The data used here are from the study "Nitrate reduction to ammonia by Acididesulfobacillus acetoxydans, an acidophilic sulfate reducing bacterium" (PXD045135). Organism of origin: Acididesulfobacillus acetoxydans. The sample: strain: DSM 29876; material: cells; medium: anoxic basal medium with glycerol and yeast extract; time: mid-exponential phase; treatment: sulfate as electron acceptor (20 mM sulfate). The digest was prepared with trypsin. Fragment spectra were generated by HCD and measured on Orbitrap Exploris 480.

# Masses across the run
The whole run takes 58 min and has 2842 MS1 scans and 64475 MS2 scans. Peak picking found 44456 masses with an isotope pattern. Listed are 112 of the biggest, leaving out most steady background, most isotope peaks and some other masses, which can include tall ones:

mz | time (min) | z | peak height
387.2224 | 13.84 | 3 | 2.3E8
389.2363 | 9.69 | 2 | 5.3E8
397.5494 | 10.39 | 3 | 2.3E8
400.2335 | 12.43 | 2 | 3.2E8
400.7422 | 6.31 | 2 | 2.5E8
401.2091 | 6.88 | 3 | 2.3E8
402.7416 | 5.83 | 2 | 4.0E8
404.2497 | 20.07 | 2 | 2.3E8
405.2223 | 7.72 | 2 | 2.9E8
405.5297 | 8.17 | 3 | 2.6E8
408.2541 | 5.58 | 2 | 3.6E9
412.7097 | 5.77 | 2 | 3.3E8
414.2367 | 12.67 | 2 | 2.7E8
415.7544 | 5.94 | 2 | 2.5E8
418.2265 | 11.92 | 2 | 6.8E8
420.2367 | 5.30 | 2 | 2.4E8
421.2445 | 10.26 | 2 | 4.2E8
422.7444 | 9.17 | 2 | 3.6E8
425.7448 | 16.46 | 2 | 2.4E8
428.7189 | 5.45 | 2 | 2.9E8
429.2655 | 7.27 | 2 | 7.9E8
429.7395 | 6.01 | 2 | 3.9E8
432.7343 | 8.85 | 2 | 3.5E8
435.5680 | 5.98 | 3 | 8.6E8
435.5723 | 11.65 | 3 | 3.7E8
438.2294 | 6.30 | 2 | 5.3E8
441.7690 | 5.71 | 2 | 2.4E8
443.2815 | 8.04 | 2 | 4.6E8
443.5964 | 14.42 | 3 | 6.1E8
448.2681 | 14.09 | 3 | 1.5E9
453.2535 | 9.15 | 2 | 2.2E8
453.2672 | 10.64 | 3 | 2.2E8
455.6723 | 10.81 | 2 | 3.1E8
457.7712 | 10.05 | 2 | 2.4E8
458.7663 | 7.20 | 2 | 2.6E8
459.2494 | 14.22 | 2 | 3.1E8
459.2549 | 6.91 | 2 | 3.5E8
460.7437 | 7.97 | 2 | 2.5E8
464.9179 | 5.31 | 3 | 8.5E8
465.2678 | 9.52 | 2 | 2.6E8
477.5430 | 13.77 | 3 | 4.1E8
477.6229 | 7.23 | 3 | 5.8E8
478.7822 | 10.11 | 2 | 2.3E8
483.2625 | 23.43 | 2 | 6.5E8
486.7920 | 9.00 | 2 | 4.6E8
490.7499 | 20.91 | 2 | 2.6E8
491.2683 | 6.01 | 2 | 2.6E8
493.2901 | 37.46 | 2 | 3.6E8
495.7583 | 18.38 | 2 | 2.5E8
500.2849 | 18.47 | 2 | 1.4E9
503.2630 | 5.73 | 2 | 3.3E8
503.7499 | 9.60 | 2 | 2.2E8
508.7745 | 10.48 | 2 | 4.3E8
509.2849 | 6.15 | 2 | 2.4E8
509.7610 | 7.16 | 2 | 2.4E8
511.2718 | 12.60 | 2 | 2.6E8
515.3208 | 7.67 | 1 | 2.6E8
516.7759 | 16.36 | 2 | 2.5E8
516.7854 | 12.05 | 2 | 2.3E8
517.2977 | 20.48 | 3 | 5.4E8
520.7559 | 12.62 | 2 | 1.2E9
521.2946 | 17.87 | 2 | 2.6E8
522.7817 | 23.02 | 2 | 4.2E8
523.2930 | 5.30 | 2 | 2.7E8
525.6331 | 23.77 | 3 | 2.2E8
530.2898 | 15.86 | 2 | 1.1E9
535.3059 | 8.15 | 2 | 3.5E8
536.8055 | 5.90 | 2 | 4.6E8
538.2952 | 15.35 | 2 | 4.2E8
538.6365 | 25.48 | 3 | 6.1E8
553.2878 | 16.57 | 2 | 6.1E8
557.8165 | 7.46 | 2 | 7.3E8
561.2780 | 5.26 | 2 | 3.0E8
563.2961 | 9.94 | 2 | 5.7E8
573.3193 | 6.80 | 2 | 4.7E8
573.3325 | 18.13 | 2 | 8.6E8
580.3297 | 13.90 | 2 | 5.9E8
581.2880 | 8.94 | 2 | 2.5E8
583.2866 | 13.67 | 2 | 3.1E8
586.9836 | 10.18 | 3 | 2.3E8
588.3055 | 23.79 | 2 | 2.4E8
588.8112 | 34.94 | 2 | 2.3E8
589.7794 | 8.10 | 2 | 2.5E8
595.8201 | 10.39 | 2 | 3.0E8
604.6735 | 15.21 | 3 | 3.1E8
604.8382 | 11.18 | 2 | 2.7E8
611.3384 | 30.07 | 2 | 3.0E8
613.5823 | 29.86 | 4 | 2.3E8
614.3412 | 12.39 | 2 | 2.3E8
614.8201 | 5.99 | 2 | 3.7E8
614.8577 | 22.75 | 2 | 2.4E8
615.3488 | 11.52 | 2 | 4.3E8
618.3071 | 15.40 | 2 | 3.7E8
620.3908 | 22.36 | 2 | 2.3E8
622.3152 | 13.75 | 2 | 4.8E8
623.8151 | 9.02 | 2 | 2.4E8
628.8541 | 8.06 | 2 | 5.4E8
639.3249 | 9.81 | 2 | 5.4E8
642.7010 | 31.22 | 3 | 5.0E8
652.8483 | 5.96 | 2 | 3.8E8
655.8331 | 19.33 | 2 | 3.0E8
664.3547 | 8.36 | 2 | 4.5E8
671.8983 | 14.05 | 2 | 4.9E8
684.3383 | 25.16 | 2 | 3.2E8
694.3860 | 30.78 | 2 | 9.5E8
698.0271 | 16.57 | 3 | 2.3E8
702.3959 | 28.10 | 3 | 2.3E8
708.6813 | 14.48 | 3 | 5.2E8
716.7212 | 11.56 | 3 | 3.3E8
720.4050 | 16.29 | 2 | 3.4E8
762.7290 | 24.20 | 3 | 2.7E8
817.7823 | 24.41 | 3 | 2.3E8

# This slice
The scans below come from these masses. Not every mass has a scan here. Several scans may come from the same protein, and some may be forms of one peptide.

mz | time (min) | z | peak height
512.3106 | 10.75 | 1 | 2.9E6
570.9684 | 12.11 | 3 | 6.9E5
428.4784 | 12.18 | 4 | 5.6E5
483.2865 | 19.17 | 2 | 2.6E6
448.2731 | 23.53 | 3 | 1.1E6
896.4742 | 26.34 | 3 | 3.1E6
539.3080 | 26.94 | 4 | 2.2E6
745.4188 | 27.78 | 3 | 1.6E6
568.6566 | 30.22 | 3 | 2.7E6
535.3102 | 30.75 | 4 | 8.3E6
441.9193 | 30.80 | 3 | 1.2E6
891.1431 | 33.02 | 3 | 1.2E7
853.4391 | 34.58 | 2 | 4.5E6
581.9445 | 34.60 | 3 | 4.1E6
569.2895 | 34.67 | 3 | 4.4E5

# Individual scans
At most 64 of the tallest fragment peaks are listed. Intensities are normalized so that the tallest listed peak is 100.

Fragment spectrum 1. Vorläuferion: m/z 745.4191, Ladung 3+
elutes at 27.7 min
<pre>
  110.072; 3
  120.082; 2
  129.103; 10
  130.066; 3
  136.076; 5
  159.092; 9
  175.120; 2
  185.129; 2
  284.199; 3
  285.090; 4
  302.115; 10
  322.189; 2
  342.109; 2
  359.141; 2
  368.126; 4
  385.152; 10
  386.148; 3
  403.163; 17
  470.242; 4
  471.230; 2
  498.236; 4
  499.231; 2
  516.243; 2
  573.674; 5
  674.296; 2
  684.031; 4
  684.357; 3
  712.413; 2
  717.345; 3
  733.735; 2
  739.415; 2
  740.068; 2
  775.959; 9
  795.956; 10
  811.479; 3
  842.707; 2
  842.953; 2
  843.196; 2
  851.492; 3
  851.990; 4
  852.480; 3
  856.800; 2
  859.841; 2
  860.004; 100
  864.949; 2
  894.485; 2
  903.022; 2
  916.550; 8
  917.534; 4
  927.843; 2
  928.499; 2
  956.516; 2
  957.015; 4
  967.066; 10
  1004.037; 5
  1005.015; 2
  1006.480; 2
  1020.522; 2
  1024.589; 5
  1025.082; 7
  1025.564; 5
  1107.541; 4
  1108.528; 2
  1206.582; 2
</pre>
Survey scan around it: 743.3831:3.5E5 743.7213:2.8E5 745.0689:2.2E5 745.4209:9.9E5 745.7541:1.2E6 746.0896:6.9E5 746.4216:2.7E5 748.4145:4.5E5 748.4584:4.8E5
Candidate: WDTLPAPERPETAALLGLRK - strong, 90%
Marked peaks:
775.959	y14++
811.479	y15++
860.004	y16++
916.550	y17++
967.066	y18++
1024.589	y19++
302.115	b2+
403.163	b3+
516.243	b4+
129.103	y1-H2O+
851.492	y16-NH3++
385.152	b3-H2O+
498.236	b4-H2O+
739.415	p-H2O+++
185.129	internal AL
284.199	internal LLG
159.092	imm W
851.990	y16-NH3++ M+1
1025.082	y19++ M+1

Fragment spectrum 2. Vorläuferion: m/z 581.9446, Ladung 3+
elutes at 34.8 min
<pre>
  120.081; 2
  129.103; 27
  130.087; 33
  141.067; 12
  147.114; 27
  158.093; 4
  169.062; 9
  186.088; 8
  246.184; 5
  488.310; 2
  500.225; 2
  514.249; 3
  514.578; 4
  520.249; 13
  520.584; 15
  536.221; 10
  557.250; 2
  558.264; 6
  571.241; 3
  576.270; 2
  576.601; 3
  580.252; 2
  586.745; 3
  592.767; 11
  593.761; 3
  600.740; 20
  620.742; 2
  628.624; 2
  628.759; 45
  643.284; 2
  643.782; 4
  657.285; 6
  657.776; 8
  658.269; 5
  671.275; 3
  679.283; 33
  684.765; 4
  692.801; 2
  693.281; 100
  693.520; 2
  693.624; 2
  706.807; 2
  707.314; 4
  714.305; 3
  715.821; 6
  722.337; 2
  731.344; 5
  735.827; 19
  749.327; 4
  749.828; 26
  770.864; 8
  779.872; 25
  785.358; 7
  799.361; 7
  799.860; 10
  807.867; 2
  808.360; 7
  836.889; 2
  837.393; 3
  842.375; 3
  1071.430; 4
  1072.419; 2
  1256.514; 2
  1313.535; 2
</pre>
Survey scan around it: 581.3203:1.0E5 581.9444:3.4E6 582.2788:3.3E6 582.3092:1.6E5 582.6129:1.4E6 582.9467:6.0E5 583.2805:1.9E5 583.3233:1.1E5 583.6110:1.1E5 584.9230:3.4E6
Candidate: ANPYVFWPQDEIVK + a calcium ion in place of two protons (+37.947 Da) (site open) - weak, 40%
Marked peaks:
147.114	y1+
246.184	y2+
488.310	y4+
731.344	y11++
779.872	y12++
520.249	y12+++
836.889	y13++
558.264	y13+++
186.088	b2+
1256.514	b10+
129.103	y1-H2O+
130.087	y1-NH3+
722.337	y11-H2O++
770.864	y12-H2O++
169.062	b2-NH3+
158.093	a2+
576.270	p-NH3+++
120.081	imm F
520.584	y12+++ M+1
576.601	p-NH3+++ M+1
837.393	y13++ M+1

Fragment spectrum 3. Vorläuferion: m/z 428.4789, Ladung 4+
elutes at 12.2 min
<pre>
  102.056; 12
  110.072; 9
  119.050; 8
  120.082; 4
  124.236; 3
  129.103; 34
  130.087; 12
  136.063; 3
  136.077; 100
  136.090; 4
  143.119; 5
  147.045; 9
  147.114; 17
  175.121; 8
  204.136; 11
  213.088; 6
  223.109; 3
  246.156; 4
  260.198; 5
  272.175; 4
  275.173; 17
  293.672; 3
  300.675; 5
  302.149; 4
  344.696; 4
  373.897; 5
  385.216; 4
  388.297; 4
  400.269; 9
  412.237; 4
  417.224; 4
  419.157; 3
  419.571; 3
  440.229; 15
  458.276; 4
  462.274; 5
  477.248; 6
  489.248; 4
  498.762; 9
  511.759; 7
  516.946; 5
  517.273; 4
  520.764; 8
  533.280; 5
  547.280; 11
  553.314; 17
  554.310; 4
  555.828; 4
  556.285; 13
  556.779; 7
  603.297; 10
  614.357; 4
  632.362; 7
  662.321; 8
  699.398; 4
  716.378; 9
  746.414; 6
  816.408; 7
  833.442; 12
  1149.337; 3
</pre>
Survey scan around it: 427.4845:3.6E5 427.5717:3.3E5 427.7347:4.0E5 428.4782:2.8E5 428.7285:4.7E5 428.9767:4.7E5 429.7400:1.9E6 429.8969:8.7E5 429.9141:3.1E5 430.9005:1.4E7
Candidate: KGLYEPAHGSAPDIAGK - very strong, 99%
Marked peaks:
147.114	y1+
204.136	y2+
275.173	y3+
300.675	y6++
462.274	b4+
477.248	b9++
520.764	b10++
556.285	b11++
662.321	b13++
129.103	y1-H2O+
130.087	y1-NH3+
440.229	b8-NH3++
511.759	b10-H2O++
547.280	b11-H2O++
213.088	internal PD
102.056	imm E
110.072	imm H
136.077	imm Y

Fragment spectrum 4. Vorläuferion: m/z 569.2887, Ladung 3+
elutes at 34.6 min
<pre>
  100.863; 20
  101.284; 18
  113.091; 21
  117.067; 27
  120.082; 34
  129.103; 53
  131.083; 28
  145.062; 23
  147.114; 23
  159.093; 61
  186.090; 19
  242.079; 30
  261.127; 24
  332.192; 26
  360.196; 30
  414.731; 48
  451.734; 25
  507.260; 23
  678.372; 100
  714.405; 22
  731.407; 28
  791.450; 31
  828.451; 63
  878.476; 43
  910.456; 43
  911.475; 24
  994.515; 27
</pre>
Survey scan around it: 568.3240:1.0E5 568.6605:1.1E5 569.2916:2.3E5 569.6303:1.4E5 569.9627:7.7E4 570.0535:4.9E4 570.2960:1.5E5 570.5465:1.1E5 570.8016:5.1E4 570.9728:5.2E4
Candidate: ANPYVFWPQDEIVK - strong, 90%
Marked peaks:
147.114	y1+
731.407	y6+
828.451	y7+
414.731	y7++
186.090	b2+
129.103	y1-H2O+
360.196	internal PYV
120.082	imm F
159.093	imm W

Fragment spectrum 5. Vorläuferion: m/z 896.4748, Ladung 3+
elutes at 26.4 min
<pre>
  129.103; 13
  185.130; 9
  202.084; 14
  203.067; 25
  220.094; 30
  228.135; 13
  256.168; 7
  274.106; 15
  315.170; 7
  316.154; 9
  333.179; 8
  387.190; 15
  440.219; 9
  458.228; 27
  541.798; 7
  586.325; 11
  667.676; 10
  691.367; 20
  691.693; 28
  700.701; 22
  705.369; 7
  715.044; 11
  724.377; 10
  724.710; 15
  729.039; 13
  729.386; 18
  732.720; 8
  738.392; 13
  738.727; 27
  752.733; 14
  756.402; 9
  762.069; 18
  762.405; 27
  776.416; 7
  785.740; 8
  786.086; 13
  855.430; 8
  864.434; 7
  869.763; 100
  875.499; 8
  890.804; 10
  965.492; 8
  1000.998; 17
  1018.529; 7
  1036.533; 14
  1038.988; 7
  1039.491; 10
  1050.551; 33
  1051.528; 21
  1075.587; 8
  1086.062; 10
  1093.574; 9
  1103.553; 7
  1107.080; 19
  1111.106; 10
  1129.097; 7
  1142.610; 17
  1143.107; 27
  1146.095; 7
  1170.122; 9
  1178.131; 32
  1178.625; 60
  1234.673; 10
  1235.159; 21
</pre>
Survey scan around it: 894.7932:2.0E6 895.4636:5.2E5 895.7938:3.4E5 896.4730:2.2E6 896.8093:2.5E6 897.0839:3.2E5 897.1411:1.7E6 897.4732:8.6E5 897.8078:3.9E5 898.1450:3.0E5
Candidate: TGDLAKPGDKVLGTKEM[Oxidation]GDAVLAALNS - very strong, 99%
Marked peaks:
220.094	y2+
333.179	y3+
274.106	b3+
387.190	b4+
458.228	b5+
586.325	b6+
855.430	b9+
541.798	b11++
965.492	b19++
1000.998	b20++
1050.551	b21++
1107.080	b22++
1142.610	b23++
1178.131	b24++
1234.673	b25++
202.084	y2-H2O+
203.067	y2-NH3+
315.170	y3-H2O+
316.154	y3-NH3+
440.219	b5-H2O+
890.804	p-NH3+++
185.130	internal LA
228.135	internal LN
256.168	internal LAA
1143.107	b23++ M+1
1178.625	b24++ M+1

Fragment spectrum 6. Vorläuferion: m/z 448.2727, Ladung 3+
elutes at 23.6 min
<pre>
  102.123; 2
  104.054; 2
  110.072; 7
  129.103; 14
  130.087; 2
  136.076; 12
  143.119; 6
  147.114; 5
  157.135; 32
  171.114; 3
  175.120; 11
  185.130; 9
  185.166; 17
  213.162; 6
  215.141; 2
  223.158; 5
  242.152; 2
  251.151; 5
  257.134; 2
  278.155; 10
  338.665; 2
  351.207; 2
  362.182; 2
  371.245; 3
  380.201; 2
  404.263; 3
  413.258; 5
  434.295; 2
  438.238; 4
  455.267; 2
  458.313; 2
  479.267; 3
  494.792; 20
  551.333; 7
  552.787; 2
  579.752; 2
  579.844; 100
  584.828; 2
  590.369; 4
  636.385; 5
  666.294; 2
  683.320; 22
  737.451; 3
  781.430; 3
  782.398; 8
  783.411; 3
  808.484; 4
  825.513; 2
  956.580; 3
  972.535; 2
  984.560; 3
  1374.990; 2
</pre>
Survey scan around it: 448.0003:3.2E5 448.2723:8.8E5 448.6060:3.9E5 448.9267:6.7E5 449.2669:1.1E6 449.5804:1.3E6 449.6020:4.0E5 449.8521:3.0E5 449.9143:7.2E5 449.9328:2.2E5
Candidate: ALGLYANIRPVR - very strong, 99%
Marked peaks:
175.120	y1+
371.245	y3+
825.513	y7+
413.258	y7++
494.792	y8++
551.333	y9++
579.844	y10++
636.385	y11++
185.130	b2+
242.152	b3+
737.451	y6-NH3+
808.484	y7-NH3+
157.135	a2+
143.119	internal LG-CO
171.114	internal LG
136.076	imm Y

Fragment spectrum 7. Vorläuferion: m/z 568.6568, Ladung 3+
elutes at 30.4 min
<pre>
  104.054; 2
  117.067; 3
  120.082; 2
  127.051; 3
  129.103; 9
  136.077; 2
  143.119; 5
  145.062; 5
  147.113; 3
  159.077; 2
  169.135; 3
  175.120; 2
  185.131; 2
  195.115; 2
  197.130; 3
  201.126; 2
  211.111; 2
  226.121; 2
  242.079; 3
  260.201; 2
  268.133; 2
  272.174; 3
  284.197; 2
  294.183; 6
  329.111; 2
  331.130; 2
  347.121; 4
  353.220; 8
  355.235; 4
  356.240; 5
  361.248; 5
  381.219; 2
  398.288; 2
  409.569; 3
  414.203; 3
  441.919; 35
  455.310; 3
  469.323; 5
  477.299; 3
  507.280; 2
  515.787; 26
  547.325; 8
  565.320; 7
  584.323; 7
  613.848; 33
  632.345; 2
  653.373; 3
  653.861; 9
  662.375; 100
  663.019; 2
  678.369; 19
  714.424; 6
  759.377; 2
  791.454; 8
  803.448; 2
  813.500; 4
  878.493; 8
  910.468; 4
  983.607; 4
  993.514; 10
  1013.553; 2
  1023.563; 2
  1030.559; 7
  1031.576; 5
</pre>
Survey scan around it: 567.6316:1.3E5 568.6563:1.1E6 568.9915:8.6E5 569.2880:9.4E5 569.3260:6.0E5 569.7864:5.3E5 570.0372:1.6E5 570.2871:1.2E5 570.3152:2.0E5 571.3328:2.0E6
Candidate: [Glu->pyro-Glu]-EVGLPPVPQMVFRPR - moderate, 65%
Marked peaks:
175.120	y1+
272.174	y2+
515.787	y8++
565.320	y9++
613.848	y10++
662.375	y11++
211.111	b2+
268.133	b3+
381.219	b4+
1030.559	b10+
1013.553	y8-NH3+
507.280	y8-NH3++
653.861	y11-NH3++
353.220	a4+
169.135	internal PV-CO
195.115	internal PP
197.130	internal PV
226.121	internal PQ
294.183	internal PPV
104.054	imm M
120.082	imm F

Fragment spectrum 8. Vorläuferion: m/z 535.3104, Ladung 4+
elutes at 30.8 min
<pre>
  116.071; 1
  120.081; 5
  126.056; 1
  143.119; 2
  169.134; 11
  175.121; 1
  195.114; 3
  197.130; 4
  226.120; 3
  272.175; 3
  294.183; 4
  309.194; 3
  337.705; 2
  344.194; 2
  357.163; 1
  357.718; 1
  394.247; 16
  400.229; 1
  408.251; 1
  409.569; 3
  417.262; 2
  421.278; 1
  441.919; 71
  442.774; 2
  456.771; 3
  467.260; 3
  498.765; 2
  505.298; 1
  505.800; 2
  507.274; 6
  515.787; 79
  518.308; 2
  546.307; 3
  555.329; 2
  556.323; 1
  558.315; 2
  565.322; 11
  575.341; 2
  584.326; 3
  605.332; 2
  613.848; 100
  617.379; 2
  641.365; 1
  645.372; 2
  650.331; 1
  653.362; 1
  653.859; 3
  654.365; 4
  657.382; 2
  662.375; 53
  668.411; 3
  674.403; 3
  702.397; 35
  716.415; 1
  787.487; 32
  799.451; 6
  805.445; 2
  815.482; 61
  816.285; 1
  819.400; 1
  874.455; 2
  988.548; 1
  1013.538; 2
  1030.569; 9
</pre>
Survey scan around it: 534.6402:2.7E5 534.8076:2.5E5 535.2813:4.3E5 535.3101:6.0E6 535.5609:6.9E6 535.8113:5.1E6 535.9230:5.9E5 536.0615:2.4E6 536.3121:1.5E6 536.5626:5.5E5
Candidate: FLREVGLPPVPQMVFRPR - very strong, 99%
Marked peaks:
175.121	y1+
272.175	y2+
575.341	y4+
467.260	y7++
1030.569	y8+
515.787	y8++
344.194	y8+++
565.322	y9++
613.848	y10++
409.569	y10+++
662.375	y11++
441.919	y11+++
417.262	b3+
546.307	b4+
645.372	b5+
702.397	b6+
815.482	b7+
456.771	b8++
505.298	b9++
558.315	y4-NH3+
657.382	y5-NH3+
1013.538	y8-NH3+
507.274	y8-NH3++
605.332	y10-NH3++
653.859	y11-NH3++
518.308	a4+
617.379	a5+
674.403	a6+
787.487	a7+
169.134	internal PV-CO
195.114	internal PP
197.130	internal PV
226.120	internal PQ
294.183	internal PPV
357.163	internal PQM
120.081	imm F
654.365	y11-NH3++ M+1

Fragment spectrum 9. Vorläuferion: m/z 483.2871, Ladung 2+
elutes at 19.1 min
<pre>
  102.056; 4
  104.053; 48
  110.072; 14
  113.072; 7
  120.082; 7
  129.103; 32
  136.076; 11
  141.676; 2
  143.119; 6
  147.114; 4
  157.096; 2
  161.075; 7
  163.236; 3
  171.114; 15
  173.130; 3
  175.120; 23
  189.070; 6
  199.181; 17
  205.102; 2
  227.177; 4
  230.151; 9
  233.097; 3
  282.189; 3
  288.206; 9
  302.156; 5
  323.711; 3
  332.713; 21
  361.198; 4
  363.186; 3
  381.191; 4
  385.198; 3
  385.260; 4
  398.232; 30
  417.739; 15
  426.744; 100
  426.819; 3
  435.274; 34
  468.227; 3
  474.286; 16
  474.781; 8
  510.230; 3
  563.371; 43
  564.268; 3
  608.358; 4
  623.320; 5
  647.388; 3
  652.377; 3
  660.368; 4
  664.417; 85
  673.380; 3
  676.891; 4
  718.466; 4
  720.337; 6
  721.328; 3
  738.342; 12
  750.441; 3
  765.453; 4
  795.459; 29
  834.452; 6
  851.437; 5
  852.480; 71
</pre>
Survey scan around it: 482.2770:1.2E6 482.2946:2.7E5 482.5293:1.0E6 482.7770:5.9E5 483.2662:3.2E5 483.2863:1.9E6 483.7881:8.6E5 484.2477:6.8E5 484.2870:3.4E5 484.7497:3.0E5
Candidate: LGMTKFLR - very strong, 99%
Marked peaks:
175.120	y1+
288.206	y2+
435.274	y3+
563.371	y4+
282.189	y4++
664.417	y5+
332.713	y5++
795.459	y6+
398.232	y6++
852.480	y7+
426.744	y7++
171.114	b2+
302.156	b3+
647.388	y5-NH3+
323.711	y5-H2O++
417.739	y7-H2O++
143.119	a2+
474.286	p-H2O++
161.075	internal GM-CO
189.070	internal GM
205.102	internal MT-CO
230.151	internal TK
233.097	internal MT
104.053	imm M
120.082	imm F

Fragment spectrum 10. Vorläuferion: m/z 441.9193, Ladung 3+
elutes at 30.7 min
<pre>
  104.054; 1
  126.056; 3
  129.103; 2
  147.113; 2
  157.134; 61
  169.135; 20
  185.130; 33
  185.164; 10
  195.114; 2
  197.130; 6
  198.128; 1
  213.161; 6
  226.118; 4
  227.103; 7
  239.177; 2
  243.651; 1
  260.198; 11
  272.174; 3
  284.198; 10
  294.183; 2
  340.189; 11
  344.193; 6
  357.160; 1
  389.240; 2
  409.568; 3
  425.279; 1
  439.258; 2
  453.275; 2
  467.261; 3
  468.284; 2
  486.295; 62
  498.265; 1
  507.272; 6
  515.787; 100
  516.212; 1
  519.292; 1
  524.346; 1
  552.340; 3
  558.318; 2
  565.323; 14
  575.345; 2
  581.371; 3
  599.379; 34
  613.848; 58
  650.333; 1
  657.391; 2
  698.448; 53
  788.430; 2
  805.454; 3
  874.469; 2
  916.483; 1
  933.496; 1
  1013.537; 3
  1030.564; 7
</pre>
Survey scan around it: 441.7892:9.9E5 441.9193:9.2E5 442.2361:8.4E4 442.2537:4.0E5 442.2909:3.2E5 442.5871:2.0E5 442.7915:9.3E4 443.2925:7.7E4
Compared with scan 8, this peptide measures about 814.48 Da lighter. The peaks in common include scan 8's y4+, y7++, y8+, y8++, y8+++, y9++, y10++ and y10+++.
Candidate: PPVPQMVFRPR - very strong, 99%
Marked peaks:
272.174	y2+
575.345	y4+
805.454	y6+
467.261	y7++
1030.564	y8+
515.787	y8++
344.193	y8+++
565.323	y9++
613.848	y10++
409.568	y10+++
195.114	b2+
294.183	b3+
519.292	b5+
650.333	b6+
558.318	y4-NH3+
657.391	y5-NH3+
788.430	y6-NH3+
916.483	y7-NH3+
1013.537	y8-NH3+
507.272	y8-NH3++
357.160	internal PQM
104.054	imm M

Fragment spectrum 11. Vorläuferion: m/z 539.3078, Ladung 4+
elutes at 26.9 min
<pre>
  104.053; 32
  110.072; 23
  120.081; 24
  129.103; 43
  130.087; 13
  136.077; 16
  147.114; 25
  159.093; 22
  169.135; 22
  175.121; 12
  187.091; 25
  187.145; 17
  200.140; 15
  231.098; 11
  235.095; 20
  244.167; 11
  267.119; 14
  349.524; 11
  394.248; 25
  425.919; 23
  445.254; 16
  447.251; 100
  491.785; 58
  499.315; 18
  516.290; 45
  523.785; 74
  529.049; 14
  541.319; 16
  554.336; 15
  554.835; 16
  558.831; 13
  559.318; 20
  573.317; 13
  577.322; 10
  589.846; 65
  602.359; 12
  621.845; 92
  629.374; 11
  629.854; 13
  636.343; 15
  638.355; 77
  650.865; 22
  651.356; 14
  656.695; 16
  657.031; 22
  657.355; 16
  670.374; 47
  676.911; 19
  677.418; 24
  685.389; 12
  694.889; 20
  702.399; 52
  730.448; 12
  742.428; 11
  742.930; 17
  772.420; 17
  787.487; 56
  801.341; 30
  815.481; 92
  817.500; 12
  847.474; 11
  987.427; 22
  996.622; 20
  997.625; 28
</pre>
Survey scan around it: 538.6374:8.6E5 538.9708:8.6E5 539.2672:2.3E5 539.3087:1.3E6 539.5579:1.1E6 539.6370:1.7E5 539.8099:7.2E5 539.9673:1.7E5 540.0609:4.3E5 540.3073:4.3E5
Compared with scan 8, this peptide measures about 15.99 Da heavier. Recurring here: that scan's b6+, b7+ and y1+. Moved by the same mass, divided by the ion's charge: that scan's y8++ to 523.785, y8+++ to 349.524, y9++ to 573.317, y10++ to 621.845, y11++ to 670.374.
Candidate: FLREVGLPPVPQM[Oxidation]VFRPR - strong, 90%
Marked peaks:
175.121	y1+
523.785	y8++
349.524	y8+++
573.317	y9++
621.845	y10++
670.374	y11++
447.251	y11+++
702.399	b6+
815.481	b7+
554.835	b10++
491.785	y8-CH4SO++
541.319	y9-CH4SO++
589.846	y10-CH4SO++
787.487	a7+
104.053	imm M
120.081	imm F

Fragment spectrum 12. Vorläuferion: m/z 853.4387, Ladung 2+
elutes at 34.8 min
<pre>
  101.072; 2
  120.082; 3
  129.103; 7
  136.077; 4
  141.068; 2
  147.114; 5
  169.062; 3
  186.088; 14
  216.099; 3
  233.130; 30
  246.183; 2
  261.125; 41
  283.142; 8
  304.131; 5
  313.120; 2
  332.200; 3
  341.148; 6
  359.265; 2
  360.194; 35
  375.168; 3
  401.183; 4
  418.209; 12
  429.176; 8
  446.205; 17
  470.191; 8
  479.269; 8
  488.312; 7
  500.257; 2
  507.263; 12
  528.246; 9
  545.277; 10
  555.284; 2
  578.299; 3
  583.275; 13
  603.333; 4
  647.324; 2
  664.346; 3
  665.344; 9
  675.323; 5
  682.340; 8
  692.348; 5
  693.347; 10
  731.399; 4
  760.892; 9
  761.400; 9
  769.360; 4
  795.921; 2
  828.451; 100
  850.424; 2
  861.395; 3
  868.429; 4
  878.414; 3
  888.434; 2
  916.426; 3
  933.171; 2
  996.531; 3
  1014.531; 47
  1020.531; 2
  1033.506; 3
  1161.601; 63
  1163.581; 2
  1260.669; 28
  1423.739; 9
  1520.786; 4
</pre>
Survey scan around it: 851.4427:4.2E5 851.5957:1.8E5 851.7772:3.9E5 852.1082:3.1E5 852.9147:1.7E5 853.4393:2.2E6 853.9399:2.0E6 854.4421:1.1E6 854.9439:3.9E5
The same neutral mass as scan 4, in a different charge state and at about the same time. Recurring here: that scan's b2+, y1+, y6+ and y7+.
Candidate: ANPYVFWPQDEIVK - very strong, 99%
Marked peaks:
147.114	y1+
246.183	y2+
359.265	y3+
488.312	y4+
603.333	y5+
731.399	y6+
828.451	y7+
1014.531	y8+
1161.601	y9+
1260.669	y10+
1423.739	y11+
1520.786	y12+
760.892	y12++
186.088	b2+
283.142	b3+
446.205	b4+
545.277	b5+
692.348	b6+
878.414	b7+
129.103	y1-H2O+
996.531	y8-H2O+
169.062	b2-NH3+
429.176	b4-NH3+
528.246	b5-NH3+
675.323	b6-NH3+
861.395	b7-NH3+
418.209	a4+
664.346	a6+
850.424	a7+
233.130	internal PY-CO
261.125	internal PY
341.148	internal PQD
360.194	internal PYV
375.168	internal NPY
470.191	internal PQDE
507.263	internal PYVF
583.275	internal PQDEI
682.340	internal PQDEIV
693.347	internal PYVFW
101.072	imm Q
120.082	imm F
136.077	imm Y
761.400	y12++ M+1

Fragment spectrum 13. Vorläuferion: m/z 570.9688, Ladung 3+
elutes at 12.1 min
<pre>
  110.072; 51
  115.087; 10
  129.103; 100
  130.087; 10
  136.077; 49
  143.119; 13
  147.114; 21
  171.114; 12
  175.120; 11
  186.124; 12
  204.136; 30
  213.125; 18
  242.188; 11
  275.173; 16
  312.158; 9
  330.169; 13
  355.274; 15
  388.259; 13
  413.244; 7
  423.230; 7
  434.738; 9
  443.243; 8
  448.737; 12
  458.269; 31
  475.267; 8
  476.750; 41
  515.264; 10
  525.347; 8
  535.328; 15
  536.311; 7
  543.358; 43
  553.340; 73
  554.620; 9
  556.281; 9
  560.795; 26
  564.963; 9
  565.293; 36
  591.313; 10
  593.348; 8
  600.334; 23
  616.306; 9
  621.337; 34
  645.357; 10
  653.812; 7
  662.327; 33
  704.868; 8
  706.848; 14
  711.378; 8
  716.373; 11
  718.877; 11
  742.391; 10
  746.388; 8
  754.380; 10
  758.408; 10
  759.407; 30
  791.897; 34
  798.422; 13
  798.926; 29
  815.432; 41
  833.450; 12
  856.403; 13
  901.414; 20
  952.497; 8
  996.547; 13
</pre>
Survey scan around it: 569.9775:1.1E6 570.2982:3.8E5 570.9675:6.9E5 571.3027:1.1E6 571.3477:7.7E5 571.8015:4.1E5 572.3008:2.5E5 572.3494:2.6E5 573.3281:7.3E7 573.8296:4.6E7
The same neutral mass as scan 3, in a different charge state and at about the same time. Recurring here: scan 3's b11++, b13++, y1+, y2+ and y3+.
Candidate: KGLYEPAHGSAPDIAGK - very strong, 99%
Marked peaks:
147.114	y1+
204.136	y2+
275.173	y3+
388.259	y4+
600.334	y6+
758.408	y8+
815.432	y9+
952.497	y10+
476.750	y10++
560.795	y12++
706.848	y14++
791.897	y16++
186.124	b2+
591.313	b5+
759.407	b7+
448.737	b8++
556.281	b11++
662.327	b13++
718.877	b14++
754.380	b15++
129.103	y1-H2O+
130.087	y1-NH3+
616.306	y13-H2O++
742.391	b7-NH3+
653.812	b13-NH3++
564.963	p-H2O+++
565.293	p-NH3+++
143.119	internal GL-CO
171.114	internal GL
110.072	imm H
136.077	imm Y

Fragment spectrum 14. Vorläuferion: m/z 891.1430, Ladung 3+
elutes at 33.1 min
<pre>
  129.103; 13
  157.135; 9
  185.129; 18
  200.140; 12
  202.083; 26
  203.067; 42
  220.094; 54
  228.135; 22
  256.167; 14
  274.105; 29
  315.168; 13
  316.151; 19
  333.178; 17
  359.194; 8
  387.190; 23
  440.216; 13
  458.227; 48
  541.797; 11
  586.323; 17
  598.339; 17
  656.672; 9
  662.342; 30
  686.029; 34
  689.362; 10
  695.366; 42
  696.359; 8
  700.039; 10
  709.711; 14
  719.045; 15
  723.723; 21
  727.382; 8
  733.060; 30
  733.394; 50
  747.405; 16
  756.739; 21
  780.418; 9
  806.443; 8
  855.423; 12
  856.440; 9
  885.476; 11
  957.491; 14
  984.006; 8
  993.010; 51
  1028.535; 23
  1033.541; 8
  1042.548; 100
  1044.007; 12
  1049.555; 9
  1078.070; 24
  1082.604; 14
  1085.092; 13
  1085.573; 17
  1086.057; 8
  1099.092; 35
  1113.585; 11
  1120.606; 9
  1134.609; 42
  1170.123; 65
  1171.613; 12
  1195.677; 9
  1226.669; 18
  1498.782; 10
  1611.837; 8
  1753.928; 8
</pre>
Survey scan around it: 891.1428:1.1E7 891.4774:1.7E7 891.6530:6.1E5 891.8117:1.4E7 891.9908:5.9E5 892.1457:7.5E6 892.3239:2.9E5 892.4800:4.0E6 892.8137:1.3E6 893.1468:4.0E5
Compared with scan 5, this peptide measures about 16.00 Da lighter. Recurring here: that scan's b3+, b4+, b5+, b6+, b9+, b11++, y2+ and y3+. Moved by the same mass, divided by the ion's charge: scan 5's b19++ to 957.491, b20++ to 993.010, b21++ to 1042.548, b22++ to 1099.092, b23++ to 1134.609.
Candidate: TGDLAKPGDKVLGTKEMGDAVLAALNS - very strong, 99%
Marked peaks:
220.094	y2+
333.178	y3+
274.105	b3+
387.190	b4+
458.227	b5+
586.323	b6+
855.423	b9+
541.797	b11++
1195.677	b12+
598.339	b12++
957.491	b19++
993.010	b20++
1042.548	b21++
1099.092	b22++
1134.609	b23++
1170.123	b24++
1226.669	b25++
202.083	y2-H2O+
203.067	y2-NH3+
315.168	y3-H2O+
316.151	y3-NH3+
856.440	y9-NH3+
440.216	b5-H2O+
984.006	b20-H2O++
1033.541	b21-H2O++
359.194	a4+
885.476	p-NH3+++
157.135	internal LA-CO
185.129	internal LA
200.140	internal AK
228.135	internal LN
256.167	internal LAA

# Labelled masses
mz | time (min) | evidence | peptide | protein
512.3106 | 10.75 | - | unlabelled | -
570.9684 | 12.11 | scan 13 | KGLYEPAHGSAPDIAGK | leuB
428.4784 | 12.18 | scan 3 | KGLYEPAHGSAPDIAGK | leuB
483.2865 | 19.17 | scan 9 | LGMTKFLR | Sulfite reductase (NADPH) (A0A8S0W6P1)
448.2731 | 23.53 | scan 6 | ALGLYANIRPVR | leuB
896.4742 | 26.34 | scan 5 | TGDLAKPGDKVLGTKEM[Oxidation]GDAVLAALNS | leuB
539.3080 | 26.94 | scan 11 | FLREVGLPPVPQM[Oxidation]VFRPR | Sulfite reductase (NADPH) (A0A8S0W6P1)
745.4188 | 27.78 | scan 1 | WDTLPAPERPETAALLGLRK | leuB
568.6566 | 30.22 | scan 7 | [Glu->pyro-Glu]-EVGLPPVPQMVFRPR (uncertain) | Sulfite reductase (NADPH) (A0A8S0W6P1), if the peptide is right
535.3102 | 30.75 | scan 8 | FLREVGLPPVPQMVFRPR | Sulfite reductase (NADPH) (A0A8S0W6P1)
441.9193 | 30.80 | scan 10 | PPVPQMVFRPR | Sulfite reductase (NADPH) (A0A8S0W6P1)
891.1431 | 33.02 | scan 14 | TGDLAKPGDKVLGTKEMGDAVLAALNS | leuB
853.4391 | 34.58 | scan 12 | ANPYVFWPQDEIVK | Sulfite reductase (NADPH) (A0A8S0W6P1)
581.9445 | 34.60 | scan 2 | ANPYVFWPQDEIVK with a calcium ion in place of two protons (+37.947 Da) (unlocalised) (only a guess) | Sulfite reductase (NADPH) (A0A8S0W6P1), if the peptide is right
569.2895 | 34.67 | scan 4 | ANPYVFWPQDEIVK | Sulfite reductase (NADPH) (A0A8S0W6P1)

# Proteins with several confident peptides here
- Scans 1, 3, 5, 6, 13 and 14: 4 peptides of 3-isopropylmalate dehydrogenase (leuB, A0A8S0W8A3). These scans cover residues 78-109, 269-285 and 328-354 of its 354 residues.
- Scans 4, 8, 9, 10, 11 and 12: 4 peptides of Sulfite reductase (NADPH) (DEACI_0668, A0A8S0W6P1). These scans cover residues 359-395 of its 395 residues. Scans 2 and 7 may belong here too.